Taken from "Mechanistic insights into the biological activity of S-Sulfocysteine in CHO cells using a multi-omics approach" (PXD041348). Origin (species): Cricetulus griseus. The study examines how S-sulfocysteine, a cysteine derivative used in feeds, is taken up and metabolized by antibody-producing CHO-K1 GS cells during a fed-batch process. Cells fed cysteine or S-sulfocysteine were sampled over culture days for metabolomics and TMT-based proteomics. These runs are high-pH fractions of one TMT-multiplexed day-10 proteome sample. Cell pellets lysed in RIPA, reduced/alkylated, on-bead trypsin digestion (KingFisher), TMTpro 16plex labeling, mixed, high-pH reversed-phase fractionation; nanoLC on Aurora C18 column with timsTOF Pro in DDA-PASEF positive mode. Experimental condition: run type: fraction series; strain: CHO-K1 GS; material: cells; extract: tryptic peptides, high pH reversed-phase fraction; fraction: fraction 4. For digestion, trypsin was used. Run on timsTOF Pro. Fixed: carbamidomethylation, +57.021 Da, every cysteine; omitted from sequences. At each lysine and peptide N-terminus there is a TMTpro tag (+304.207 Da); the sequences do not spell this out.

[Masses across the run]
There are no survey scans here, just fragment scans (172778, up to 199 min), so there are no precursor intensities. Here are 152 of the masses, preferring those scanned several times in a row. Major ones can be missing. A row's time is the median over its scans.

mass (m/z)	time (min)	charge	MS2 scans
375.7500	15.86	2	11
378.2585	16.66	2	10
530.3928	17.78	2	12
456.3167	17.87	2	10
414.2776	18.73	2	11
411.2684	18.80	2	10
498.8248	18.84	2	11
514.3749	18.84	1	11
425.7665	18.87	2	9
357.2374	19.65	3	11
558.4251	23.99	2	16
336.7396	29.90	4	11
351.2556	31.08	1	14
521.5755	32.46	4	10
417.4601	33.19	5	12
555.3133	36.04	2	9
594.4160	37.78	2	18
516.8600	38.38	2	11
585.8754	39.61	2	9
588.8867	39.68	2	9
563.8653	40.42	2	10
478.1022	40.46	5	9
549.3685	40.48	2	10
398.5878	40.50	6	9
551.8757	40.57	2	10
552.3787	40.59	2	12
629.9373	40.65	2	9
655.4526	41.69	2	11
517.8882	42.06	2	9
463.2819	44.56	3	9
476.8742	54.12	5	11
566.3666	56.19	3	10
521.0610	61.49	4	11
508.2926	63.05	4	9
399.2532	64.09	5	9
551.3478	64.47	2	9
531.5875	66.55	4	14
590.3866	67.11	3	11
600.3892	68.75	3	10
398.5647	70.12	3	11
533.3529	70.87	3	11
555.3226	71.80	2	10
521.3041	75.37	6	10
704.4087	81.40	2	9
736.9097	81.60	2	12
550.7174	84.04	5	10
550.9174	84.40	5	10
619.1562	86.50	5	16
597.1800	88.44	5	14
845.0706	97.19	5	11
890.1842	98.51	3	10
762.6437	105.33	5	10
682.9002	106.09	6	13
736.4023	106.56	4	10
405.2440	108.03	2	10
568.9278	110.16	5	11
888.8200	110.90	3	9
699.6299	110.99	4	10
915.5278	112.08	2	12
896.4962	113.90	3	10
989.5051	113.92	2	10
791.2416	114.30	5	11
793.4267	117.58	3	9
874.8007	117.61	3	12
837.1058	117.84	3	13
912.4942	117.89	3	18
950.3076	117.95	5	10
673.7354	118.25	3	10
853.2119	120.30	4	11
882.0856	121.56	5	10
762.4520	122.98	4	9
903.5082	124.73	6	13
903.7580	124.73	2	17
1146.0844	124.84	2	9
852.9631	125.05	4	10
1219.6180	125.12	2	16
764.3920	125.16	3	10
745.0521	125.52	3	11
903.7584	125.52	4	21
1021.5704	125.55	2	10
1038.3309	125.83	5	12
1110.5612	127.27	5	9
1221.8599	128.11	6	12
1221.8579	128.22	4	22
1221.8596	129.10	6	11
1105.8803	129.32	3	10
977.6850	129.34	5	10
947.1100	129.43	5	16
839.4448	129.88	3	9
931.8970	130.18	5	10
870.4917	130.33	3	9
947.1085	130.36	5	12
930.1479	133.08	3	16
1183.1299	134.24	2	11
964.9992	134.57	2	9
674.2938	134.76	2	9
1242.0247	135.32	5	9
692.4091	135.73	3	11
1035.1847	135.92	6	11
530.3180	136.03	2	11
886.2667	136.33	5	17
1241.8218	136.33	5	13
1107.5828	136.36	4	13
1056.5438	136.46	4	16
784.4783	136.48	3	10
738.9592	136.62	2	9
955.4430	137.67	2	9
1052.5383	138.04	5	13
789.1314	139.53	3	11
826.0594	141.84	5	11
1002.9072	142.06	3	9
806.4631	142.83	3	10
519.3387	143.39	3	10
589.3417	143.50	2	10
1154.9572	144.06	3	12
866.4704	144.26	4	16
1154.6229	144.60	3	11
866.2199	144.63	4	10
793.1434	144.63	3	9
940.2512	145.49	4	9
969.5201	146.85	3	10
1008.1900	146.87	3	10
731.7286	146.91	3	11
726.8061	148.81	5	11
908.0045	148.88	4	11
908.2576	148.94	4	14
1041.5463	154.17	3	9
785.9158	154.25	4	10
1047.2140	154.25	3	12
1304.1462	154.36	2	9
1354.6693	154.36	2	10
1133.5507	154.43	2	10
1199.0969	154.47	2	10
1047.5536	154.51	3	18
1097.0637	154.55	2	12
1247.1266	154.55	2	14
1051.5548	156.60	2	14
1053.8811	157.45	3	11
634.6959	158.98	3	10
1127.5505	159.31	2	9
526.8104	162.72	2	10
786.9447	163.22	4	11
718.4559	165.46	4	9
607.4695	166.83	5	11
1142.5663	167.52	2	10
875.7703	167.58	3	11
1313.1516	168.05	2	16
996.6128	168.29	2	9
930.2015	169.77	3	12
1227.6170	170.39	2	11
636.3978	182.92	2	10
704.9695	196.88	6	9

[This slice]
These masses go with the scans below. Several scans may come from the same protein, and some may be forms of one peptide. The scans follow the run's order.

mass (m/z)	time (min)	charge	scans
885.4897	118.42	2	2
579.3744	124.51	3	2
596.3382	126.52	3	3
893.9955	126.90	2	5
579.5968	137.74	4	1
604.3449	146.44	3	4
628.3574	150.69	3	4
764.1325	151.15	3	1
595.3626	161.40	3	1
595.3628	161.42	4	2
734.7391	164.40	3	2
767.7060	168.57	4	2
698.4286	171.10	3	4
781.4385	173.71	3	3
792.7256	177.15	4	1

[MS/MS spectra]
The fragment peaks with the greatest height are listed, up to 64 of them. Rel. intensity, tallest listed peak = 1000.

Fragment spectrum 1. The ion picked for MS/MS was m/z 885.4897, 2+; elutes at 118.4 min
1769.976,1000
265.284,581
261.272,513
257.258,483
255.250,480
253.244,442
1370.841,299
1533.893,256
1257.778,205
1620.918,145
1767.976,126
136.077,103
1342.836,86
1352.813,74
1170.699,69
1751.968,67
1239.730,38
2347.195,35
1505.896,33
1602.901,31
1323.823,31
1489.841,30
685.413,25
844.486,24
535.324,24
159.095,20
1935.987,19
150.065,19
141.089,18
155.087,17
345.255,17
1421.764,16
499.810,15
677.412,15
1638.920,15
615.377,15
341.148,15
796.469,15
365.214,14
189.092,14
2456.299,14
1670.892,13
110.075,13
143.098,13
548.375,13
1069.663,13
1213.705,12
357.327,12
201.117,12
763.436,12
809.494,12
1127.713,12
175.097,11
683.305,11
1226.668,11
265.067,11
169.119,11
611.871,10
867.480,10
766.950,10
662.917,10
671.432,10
Fragment annotation: 1069.66: b4; 1170.70: b5 +T; 1370.84: b7 +SL; 1533.89: b8 +Y; 1620.92: b9 +S; 683.31: y6-18; 1239.73: b6-18; 1352.81: b7-18; 677.41: b7-17^2+; 1602.90: b9-18; 1342.84: a7; 1505.90: a8; 1769.98: parent; 136.08: Y immonium
Proposed peptides:
1. KNFATSLYSM [confident, 99%]
Protein: Annexin (H671_1g1311, A0A061IML2)

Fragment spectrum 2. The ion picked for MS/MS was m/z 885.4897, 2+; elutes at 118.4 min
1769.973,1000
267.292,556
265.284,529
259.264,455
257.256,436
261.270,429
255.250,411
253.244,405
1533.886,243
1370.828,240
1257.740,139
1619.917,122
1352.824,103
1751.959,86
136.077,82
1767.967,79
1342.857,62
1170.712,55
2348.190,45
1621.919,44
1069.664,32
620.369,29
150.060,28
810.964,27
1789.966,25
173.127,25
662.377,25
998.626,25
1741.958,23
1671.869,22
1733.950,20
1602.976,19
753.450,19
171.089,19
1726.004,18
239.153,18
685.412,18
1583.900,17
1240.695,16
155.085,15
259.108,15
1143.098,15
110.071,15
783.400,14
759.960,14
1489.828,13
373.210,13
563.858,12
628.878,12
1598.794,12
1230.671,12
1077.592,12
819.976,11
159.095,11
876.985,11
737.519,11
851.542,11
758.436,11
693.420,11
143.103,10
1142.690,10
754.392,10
Same precursor as scan 1 and at about the same time. Shared peaks include that scan's b4, b5, b7 and b8.
Fragment annotation: 150.06: y1 +M; 737.52: b1 +K; 998.63: b3 +NF; 1069.66: b4 +A; 1170.71: b5 +T; 1257.74: b6 +S; 1370.83: b7 +L; 1533.89: b8 +Y; 810.96: b9^2+ +S; 620.37: b6-18^2+; 1352.82: b7-18; 876.99: parent-17^2+; 1769.97: parent; 136.08: Y immonium
Proposed peptides:
1. KNFATSLYSM [confident, 99%]
Protein: Annexin (H671_1g1311, A0A061IML2)

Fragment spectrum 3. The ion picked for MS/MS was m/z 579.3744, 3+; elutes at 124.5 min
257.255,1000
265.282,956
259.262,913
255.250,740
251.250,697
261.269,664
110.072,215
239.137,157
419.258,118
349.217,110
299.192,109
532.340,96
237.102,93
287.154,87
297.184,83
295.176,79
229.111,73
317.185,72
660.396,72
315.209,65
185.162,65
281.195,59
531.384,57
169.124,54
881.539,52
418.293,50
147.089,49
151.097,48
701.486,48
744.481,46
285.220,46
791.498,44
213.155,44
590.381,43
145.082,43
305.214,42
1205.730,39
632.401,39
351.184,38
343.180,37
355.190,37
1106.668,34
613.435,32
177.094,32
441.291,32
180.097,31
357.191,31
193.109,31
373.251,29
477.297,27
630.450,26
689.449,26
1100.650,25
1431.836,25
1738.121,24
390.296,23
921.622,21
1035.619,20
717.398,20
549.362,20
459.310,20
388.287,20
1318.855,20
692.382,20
Fragment annotation: 791.50: y4; 1035.62: y6 +LM; 1106.67: y7 +A; 1205.73: y8 +V; 418.29: b1 +L; 531.38: b2 +I; 630.45: b3 +V; 701.49: b4 +A; 689.45: b7^2+ +LMK; 390.30: a1; 305.21: tag ion
Proposed peptides:
1. LIVALMKPSR [fairly confident, 90%]
Protein: Annexin (H671_1g1311, A0A061IML2)

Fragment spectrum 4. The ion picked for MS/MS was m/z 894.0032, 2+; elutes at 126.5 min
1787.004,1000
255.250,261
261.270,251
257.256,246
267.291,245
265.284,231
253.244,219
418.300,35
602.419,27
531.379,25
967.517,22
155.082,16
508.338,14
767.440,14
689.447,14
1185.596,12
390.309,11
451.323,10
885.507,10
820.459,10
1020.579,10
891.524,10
Fragment annotation: 451.32: y1 +K; 508.34: y2 +G; 767.44: y4 +MQ; 967.52: y6 +AE; 1185.60: y8 +SM; 418.30: b1 +I; 531.38: b2 +L; 602.42: b3 +A; 689.45: b4 +S; 891.52: b6 +MA; 1020.58: b7 +E; 390.31: a1; 885.51: parent-17^2+; 1787.00: parent
Proposed peptides:
1. ILASMAEMQGK [fairly confident, 90%]
Protein: Protein unc-84-like B (Sun2, G3I2J5)

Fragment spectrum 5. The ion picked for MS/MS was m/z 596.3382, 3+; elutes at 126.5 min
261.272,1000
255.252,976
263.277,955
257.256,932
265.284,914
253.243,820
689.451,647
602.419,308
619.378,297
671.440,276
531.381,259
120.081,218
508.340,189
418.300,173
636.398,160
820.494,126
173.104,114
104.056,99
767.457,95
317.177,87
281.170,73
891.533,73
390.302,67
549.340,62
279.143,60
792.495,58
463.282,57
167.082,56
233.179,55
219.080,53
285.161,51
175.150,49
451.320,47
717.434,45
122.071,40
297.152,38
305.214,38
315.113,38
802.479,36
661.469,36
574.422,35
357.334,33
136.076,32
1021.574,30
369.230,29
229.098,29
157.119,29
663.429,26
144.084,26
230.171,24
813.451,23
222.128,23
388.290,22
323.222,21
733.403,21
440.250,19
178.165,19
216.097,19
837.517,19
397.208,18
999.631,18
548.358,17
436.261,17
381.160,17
Same neutral mass as scan 4, at another charge and at about the same time. Shared peaks include scan 4's b1, b2, b3, b4, b6, y1 and y2.
Fragment annotation: 451.32: y1 +K; 508.34: y2 +G; 636.40: y3 +Q; 418.30: b1 +I; 531.38: b2 +L; 602.42: b3 +A; 689.45: b4 +S; 820.49: b5 +M; 891.53: b6 +A; 619.38: y3-17; 671.44: b4-18; 802.48: b5-18; 390.30: a1; 574.42: a3; 792.50: a5; 305.21: tag ion
Proposed peptides:
1. ILASMAEMQGK [confident, 99%]
Protein: Protein unc-84-like B (Sun2, G3I2J5)

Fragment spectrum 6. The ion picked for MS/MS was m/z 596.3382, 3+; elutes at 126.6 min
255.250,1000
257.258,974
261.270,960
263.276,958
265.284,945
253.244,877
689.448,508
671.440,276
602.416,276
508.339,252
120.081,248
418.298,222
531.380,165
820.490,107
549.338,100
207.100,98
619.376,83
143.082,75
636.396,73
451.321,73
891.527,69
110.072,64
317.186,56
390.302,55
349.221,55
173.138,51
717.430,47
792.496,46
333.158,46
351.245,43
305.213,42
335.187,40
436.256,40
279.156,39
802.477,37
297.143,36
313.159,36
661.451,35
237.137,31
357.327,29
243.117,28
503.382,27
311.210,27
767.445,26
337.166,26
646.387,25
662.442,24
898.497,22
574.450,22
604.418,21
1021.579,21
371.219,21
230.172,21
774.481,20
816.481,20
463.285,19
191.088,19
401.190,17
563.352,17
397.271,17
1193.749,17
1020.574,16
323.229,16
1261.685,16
Same precursor as scan 5 and at about the same time. The peaks in common include scan 5's b2, b3, b4, b5, b6, y1, y2 and y3.
Fragment annotation: 451.32: y1 +K; 508.34: y2 +G; 636.40: y3 +Q; 767.45: y4 +M; 418.30: b1 +I; 531.38: b2 +L; 602.42: b3 +A; 689.45: b4 +S; 820.49: b5 +M; 891.53: b6 +A; 1020.57: b7 +E; 619.38: y3-17; 671.44: b4-18; 802.48: b5-18; 390.30: a1; 503.38: a2; 661.45: a4; 792.50: a5; 305.21: tag ion
Proposed peptides:
1. ILASMAEMQGK [confident, 99%]
Protein: Protein unc-84-like B (Sun2, G3I2J5)

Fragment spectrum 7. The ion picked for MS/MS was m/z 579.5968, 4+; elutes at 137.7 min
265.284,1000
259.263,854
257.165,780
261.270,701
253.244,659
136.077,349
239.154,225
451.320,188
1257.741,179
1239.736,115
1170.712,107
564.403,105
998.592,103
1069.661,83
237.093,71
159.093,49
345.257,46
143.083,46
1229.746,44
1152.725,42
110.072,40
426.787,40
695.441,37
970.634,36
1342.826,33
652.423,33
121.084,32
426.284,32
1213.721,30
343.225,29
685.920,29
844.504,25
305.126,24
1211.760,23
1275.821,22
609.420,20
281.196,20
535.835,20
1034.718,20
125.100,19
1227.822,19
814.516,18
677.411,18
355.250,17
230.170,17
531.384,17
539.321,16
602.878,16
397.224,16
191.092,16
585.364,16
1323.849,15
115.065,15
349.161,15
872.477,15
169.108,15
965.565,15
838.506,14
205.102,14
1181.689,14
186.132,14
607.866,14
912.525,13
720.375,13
Against scan 2, the neutral mass is about 545.39 Da heavier. Shared peaks include scan 2's b4, b5 and b6. Shifted by that mass: that scan's y1 to 695.44 (y3 here).
Fragment annotation: 451.32: y1 +K; 564.40: y2 +I; 695.44: y3 +M; 426.28: b2^2+ +KN; 1069.66: b4 +FA; 1170.71: b5 +T; 1257.74: b6 +S; 685.92: b7^2+ +L; 1239.74: b6-18; 677.41: b7-17^2+; 970.63: a3; 1229.75: a6; 136.08: Y immonium
Proposed peptides:
1. KNFATSLYSMIK [confident, 99%]
Protein: Annexin (H671_1g1311, A0A061IML2)

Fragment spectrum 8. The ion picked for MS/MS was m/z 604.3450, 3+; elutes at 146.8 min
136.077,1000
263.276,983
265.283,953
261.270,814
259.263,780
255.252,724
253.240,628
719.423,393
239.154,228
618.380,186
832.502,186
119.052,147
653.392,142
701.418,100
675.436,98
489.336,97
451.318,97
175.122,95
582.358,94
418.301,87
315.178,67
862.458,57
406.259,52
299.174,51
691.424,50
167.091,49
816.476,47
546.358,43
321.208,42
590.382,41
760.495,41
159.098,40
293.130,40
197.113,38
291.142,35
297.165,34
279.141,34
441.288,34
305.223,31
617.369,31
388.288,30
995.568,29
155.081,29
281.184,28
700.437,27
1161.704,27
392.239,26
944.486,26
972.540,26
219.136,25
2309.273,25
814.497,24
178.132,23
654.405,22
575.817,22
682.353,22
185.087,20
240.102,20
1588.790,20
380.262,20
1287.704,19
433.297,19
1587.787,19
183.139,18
Fragment annotation: 451.32: y1 +K; 582.36: y2 +M; 653.39: y3 +A; 816.48: y4 +Y; 418.30: b1 +L; 489.34: b2 +A; 618.38: b3 +E; 719.42: b4 +T; 832.50: b5 +L; 995.57: b6 +Y; 701.42: b4-18; 814.50: b5-18; 590.38: a3; 691.42: a4; 136.08: Y immonium
Proposed peptides:
1. LAETLYYAMK [confident, 99%]
Protein: Annexin (H671_1g1311, A0A061IML2)

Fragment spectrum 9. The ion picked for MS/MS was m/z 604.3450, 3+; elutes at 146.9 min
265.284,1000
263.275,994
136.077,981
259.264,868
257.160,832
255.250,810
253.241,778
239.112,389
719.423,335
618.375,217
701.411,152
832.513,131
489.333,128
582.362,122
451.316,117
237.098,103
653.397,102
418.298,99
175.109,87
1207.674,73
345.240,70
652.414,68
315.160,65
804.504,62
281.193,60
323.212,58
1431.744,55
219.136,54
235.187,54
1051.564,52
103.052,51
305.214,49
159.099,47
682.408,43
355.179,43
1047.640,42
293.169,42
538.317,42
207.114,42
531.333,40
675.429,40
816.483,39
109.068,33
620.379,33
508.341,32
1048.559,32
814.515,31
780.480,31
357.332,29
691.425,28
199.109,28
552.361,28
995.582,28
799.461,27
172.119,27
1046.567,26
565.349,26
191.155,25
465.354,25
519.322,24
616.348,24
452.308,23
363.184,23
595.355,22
Same precursor as scan 8 and at about the same time. Shared peaks include scan 8's b2, b3, b4, b5, b6, y1, y2 and y3.
Fragment annotation: 451.32: y1 +K; 582.36: y2 +M; 653.40: y3 +A; 418.30: b1 +L; 489.33: b2 +A; 618.38: b3 +E; 719.42: b4 +T; 832.51: b5 +L; 995.58: b6 +Y; 701.41: b4-18; 814.52: b5-18; 136.08: Y immonium; 305.21: tag ion
Proposed peptides:
1. LAETLYYAMK [confident, 99%]
Protein: Annexin (H671_1g1311, A0A061IML2)

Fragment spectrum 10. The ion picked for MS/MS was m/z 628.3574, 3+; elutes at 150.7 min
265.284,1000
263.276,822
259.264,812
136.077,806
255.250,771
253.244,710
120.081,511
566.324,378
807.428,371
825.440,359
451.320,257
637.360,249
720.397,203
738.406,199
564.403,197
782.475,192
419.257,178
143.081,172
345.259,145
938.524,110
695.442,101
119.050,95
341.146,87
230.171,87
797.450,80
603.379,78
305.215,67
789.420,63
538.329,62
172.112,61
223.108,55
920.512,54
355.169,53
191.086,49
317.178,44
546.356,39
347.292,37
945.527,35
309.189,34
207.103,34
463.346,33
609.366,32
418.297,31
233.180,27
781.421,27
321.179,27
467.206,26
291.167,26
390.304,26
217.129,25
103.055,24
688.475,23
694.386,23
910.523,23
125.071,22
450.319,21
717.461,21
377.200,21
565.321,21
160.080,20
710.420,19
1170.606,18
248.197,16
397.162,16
Against scan 7, the neutral mass is about 432.31 Da lighter. The peaks in common include that scan's y1, y2 and y3. Moved by the same mass: scan 7's b4 to 637.36 (b3 here), b5 to 738.41 (b4 here), b6 to 825.44 (b5 here).
Fragment annotation: 451.32: y1 +K; 564.40: y2 +I; 695.44: y3 +M; 782.48: y4 +S; 419.26: b1 +N; 566.32: b2 +F; 637.36: b3 +A; 738.41: b4 +T; 825.44: b5 +S; 938.52: b6 +L; 720.40: b4-18; 807.43: b5-18; 920.51: b6-18; 1170.61: b8-18; 538.33: a2; 609.37: a3; 797.45: a5; 910.52: a6; 120.08: F immonium; 136.08: Y immonium; 305.22: tag ion
Proposed peptides:
1. NFATSLYSMIK [confident, 99%]
Protein: Annexin (H671_1g1311, A0A061IML2)

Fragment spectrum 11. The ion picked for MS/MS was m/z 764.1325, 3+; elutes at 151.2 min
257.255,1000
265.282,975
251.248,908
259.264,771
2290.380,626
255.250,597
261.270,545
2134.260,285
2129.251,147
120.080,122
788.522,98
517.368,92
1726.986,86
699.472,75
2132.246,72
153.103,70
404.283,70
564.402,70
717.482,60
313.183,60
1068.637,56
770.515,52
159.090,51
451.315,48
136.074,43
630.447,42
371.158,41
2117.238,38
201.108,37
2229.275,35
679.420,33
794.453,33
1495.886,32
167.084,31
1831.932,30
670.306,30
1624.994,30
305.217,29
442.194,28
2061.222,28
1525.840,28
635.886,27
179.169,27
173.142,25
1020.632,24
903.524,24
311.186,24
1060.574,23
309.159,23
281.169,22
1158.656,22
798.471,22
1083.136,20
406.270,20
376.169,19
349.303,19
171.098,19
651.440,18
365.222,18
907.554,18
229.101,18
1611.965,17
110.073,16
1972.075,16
Fragment annotation: 451.32: y1 +K; 564.40: y2 +L; 679.42: y3 +D; 794.45: y4 +D; 907.55: y5 +L; 1020.63: y6 +L; 1624.99: y9 +GKD; 406.27: b1 +T; 635.89: b6^2+; 1611.97: b9 +LLD; 1726.99: b10 +D; 2290.38: parent; 120.08: F immonium; 305.22: tag ion
Proposed peptides:
1. TLFGKDLLDDLK [fairly confident, 90%]
Protein: Annexin (H671_1g1311, A0A061IML2)

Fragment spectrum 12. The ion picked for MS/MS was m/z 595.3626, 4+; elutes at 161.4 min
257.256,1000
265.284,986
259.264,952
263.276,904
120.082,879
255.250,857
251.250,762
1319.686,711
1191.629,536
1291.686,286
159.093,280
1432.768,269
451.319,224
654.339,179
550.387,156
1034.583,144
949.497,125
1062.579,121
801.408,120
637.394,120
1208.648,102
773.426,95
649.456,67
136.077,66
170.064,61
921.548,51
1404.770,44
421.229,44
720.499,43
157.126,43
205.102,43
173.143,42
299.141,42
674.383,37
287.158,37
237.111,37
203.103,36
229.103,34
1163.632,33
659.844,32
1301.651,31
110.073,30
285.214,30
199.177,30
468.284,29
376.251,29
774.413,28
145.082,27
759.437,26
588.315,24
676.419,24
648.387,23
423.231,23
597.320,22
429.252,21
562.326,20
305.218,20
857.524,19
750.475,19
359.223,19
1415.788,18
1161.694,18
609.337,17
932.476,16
Fragment annotation: 451.32: y1 +K; 550.39: y2 +V; 649.46: y3 +V; 720.50: y4 +A; 949.50: b6; 1062.58: b7 +L; 1191.63: b8 +E; 1319.69: b9 +Q; 1432.77: b10 +L; 773.43: b11^2+ +L; 674.38: b3-17; 932.48: b6-17; 1034.58: a7; 1163.63: a8; 1291.69: a9; 1404.77: a10
Proposed peptides:
1. RETSGNLEQLLLAVVK [confident, 99%]
Protein: Annexin (H671_1g1311, A0A061IML2)

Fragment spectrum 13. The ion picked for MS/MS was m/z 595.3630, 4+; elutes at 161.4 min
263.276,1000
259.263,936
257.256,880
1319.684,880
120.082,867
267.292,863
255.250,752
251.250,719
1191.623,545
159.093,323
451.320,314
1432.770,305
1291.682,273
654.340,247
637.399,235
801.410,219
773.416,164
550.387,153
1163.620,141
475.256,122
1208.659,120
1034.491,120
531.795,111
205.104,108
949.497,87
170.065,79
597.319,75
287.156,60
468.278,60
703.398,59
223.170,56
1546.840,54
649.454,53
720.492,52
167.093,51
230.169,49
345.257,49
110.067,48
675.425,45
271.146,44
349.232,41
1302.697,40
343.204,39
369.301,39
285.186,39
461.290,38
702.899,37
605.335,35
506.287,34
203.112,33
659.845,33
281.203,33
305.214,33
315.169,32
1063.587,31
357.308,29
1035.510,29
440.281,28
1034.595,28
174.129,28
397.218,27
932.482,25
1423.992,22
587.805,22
Same precursor as scan 12 and at about the same time. The peaks in common include scan 12's b6, b8, b9, b10, y1, y2, y3 and y4.
Fragment annotation: 451.32: y1 +K; 550.39: y2 +V; 649.45: y3 +V; 720.49: y4 +A; 949.50: b6; 475.26: b6^2+; 531.80: b7^2+ +L; 1191.62: b8 +E; 1319.68: b9 +Q; 1432.77: b10 +L; 932.48: b6-17; 587.81: b8-17^2+; 1291.68: a9; 305.21: tag ion
Proposed peptides:
1. RETSGNLEQLLLAVVK [confident, 99%]
Protein: Annexin (H671_1g1311, A0A061IML2)

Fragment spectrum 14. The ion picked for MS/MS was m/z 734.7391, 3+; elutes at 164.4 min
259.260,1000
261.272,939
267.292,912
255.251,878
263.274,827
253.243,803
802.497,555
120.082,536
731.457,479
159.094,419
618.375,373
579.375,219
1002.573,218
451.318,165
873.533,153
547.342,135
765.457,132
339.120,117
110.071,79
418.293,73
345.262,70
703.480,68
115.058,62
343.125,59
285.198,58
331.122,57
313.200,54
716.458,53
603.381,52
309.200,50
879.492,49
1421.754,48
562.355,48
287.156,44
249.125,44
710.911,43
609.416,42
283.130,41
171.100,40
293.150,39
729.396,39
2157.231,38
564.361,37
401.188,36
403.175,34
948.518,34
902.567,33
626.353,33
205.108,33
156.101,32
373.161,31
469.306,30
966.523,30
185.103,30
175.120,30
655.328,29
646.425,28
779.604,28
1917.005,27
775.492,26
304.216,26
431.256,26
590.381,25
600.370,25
Fragment annotation: 451.32: y1 +K; 579.38: y2 +Q; 765.46: y3 +W; 879.49: y4 +N; 966.52: y5 +S; 418.29: b1 +L; 547.34: b2 +E; 618.38: b3 +A; 731.46: b4 +L; 802.50: b5 +A; 873.53: b6 +A; 1002.57: b7 +E; 562.36: y2-17; 948.52: y5-18; 600.37: b3-18; 590.38: a3; 120.08: F immonium; 159.09: W immonium
Proposed peptides:
1. LEALAAEFSSNWQK [confident, 99%]
Protein: Protein unc-84-like B (Sun2, G3I2J5)

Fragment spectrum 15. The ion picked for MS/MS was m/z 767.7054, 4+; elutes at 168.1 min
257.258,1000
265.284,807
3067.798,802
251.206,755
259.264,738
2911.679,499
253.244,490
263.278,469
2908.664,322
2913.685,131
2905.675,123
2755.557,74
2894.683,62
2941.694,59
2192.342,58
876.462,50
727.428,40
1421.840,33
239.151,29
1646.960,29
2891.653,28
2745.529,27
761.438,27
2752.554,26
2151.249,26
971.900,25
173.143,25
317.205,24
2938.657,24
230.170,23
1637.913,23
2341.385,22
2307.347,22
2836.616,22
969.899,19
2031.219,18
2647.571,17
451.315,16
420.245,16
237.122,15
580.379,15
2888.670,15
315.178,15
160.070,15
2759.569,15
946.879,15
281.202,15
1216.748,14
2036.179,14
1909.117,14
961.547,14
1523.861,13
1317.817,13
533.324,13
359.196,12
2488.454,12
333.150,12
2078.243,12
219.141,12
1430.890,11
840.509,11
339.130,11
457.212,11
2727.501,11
Fragment annotation: 451.32: y1 +K; 727.43: y3 +FE; 580.38: y4^2+ +K; 1216.75: y5 +G; 1317.82: y6 +T; 1430.89: y7 +L; 1646.96: y9 +SE; 2192.34: y11 +LK; 2307.35: y12 +D; 420.25: b1 +D; 533.32: b2 +L; 761.44: b4 +LD; 876.46: b5 +D; 1421.84: b7 +LK; 1637.91: b9 +SE; 2341.39: b13; 2488.45: b14 +F; 3067.80: parent
Proposed peptides:
1. DLLDDLKSELTGKFEK [fairly confident, 90%]
Protein: Annexin (H671_1g1311, A0A061IML2)

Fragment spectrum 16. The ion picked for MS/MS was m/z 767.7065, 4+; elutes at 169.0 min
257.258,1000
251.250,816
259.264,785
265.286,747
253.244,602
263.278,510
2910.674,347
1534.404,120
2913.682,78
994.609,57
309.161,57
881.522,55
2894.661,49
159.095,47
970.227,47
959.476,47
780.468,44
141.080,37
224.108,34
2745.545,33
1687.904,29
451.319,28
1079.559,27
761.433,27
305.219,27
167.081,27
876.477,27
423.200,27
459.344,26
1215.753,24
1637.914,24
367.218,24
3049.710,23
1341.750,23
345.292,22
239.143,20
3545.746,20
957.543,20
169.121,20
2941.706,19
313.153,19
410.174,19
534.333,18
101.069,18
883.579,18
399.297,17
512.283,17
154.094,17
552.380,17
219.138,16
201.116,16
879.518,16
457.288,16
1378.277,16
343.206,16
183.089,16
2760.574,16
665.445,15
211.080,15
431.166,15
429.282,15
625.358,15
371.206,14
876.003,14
The same precursor as scan 15. Shared peaks include that scan's b4, b9 and y1.
Fragment annotation: 451.32: y1 +K; 780.47: y8^2+; 761.43: b4; 1637.91: b9; 876.00: b10^2+ +L; 1534.40: parent^2+
Proposed peptides:
1. DLLDDLKSELTGKFEK [fairly confident, 90%]
Protein: Annexin (H671_1g1311, A0A061IML2)

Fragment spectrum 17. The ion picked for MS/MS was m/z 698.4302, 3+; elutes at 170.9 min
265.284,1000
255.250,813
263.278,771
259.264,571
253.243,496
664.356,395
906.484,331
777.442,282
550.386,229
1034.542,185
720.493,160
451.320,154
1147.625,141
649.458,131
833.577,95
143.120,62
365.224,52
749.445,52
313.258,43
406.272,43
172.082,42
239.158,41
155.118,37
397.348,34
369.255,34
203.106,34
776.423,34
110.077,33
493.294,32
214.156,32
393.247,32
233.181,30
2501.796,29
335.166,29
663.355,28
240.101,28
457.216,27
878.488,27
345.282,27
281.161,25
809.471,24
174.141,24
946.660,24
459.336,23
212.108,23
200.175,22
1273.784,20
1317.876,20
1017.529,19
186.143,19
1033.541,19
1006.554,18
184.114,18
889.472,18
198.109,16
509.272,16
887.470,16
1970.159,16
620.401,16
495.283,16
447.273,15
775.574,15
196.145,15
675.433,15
Against scan 12, this peptide measures about 285.15 Da lighter. Recurring here: scan 12's y1, y2, y3 and y4. Shifted by that mass: that scan's b6 to 664.36 (b4 here), b7 to 777.44 (b5 here), b8 to 906.48 (b6 here), b9 to 1034.54 (b7 here), b10 to 1147.63 (b8 here).
Fragment annotation: 451.32: y1 +K; 550.39: y2 +V; 649.46: y3 +V; 720.49: y4 +A; 833.58: y5 +L; 946.66: y6 +L; 493.29: b2 +TS; 664.36: b4 +GN; 777.44: b5 +L; 906.48: b6 +E; 1034.54: b7 +Q; 1147.63: b8 +L; 749.45: a5; 878.49: a6; 1006.55: a7
Proposed peptides:
1. TSGNLEQLLLAVVK [confident, 99%]
Protein: Annexin (H671_1g1311, A0A061IML2)

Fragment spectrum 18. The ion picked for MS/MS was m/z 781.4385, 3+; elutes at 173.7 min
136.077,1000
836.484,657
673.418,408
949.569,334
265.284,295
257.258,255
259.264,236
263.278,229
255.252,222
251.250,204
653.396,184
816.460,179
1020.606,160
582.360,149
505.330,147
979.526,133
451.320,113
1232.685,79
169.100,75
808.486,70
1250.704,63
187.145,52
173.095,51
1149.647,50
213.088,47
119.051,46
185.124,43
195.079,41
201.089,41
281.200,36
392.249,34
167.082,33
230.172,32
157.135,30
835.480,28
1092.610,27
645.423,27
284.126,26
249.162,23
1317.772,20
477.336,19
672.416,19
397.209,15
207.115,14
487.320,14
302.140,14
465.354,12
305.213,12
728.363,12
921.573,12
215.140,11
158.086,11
Compared with scan 8, the neutral mass is about 531.28 Da heavier. Recurring here: scan 8's y1, y2, y3 and y4. Moved by the same mass: scan 8's b1 to 949.57 (b6 here), b2 to 1020.61 (b7 here), b3 to 1149.65 (b8 here), b4 to 1250.70 (b9 here).
Fragment annotation: 451.32: y1 +K; 582.36: y2 +M; 653.40: y3 +A; 816.46: y4 +Y; 979.53: y5 +Y; 1092.61: y6 +L; 392.25: b1 +S; 505.33: b2 +I; 673.42: b4 +PA; 836.48: b5 +Y; 949.57: b6 +L; 1020.61: b7 +A; 1149.65: b8 +E; 1250.70: b9 +T; 487.32: b2-18; 1232.69: b9-18; 477.34: a2; 645.42: a4; 808.49: a5; 921.57: a6; 187.15: internal TL-28; 201.09: internal AE; 215.14: internal TL; 136.08: Y immonium; 305.21: tag ion
Proposed peptides:
1. SIPAYLAETLYYAMK [confident, 99%]
Protein: Annexin (H671_1g1311, A0A061IML2)

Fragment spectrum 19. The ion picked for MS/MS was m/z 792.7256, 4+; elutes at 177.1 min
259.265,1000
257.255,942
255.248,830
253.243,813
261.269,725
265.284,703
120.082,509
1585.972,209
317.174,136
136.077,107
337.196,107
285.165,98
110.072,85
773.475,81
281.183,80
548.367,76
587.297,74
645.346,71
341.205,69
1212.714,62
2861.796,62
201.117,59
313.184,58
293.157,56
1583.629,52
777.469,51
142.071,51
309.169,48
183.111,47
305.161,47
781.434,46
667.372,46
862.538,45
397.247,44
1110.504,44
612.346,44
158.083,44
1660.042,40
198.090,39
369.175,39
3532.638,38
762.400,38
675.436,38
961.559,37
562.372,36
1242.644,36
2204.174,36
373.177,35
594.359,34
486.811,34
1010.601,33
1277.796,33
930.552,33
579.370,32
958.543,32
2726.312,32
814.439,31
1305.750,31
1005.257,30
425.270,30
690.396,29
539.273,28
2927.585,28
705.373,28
Fragment annotation: -
Proposed peptides: none found

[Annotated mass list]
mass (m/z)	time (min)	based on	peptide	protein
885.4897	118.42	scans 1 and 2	KNFATSLYSM	Annexin (A0A061IML2)
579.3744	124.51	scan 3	LIVALMKPSR	Annexin (A0A061IML2)
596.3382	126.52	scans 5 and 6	ILASMAEMQGK	Sun2
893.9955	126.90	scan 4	ILASMAEMQGK	Sun2
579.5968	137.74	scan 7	KNFATSLYSMIK	Annexin (A0A061IML2)
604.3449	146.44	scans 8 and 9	LAETLYYAMK	Annexin (A0A061IML2)
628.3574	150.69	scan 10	NFATSLYSMIK	Annexin (A0A061IML2)
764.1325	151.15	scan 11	TLFGKDLLDDLK	Annexin (A0A061IML2)
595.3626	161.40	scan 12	RETSGNLEQLLLAVVK	Annexin (A0A061IML2)
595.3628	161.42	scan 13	RETSGNLEQLLLAVVK	Annexin (A0A061IML2)
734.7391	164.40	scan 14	LEALAAEFSSNWQK	Sun2
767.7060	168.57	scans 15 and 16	DLLDDLKSELTGKFEK	Annexin (A0A061IML2)
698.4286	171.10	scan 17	TSGNLEQLLLAVVK	Annexin (A0A061IML2)
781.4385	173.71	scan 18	SIPAYLAETLYYAMK	Annexin (A0A061IML2)
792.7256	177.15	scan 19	not assigned	-

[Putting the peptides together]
- Scans 1, 2, 3, 7, 8, 9, 10, 11, 12, 13, 15, 16, 17 and 18: 10 peptides of Annexin (H671_1g1311, A0A061IML2). These scans cover residues 203-233, 371-386, 390-404 and 434-445 of its 465 residues.
- Scans 4, 5, 6 and 14: 2 peptides of Protein unc-84-like B (Sun2, G3I2J5). These scans cover residues 300-313 and 505-515 of its 730 residues.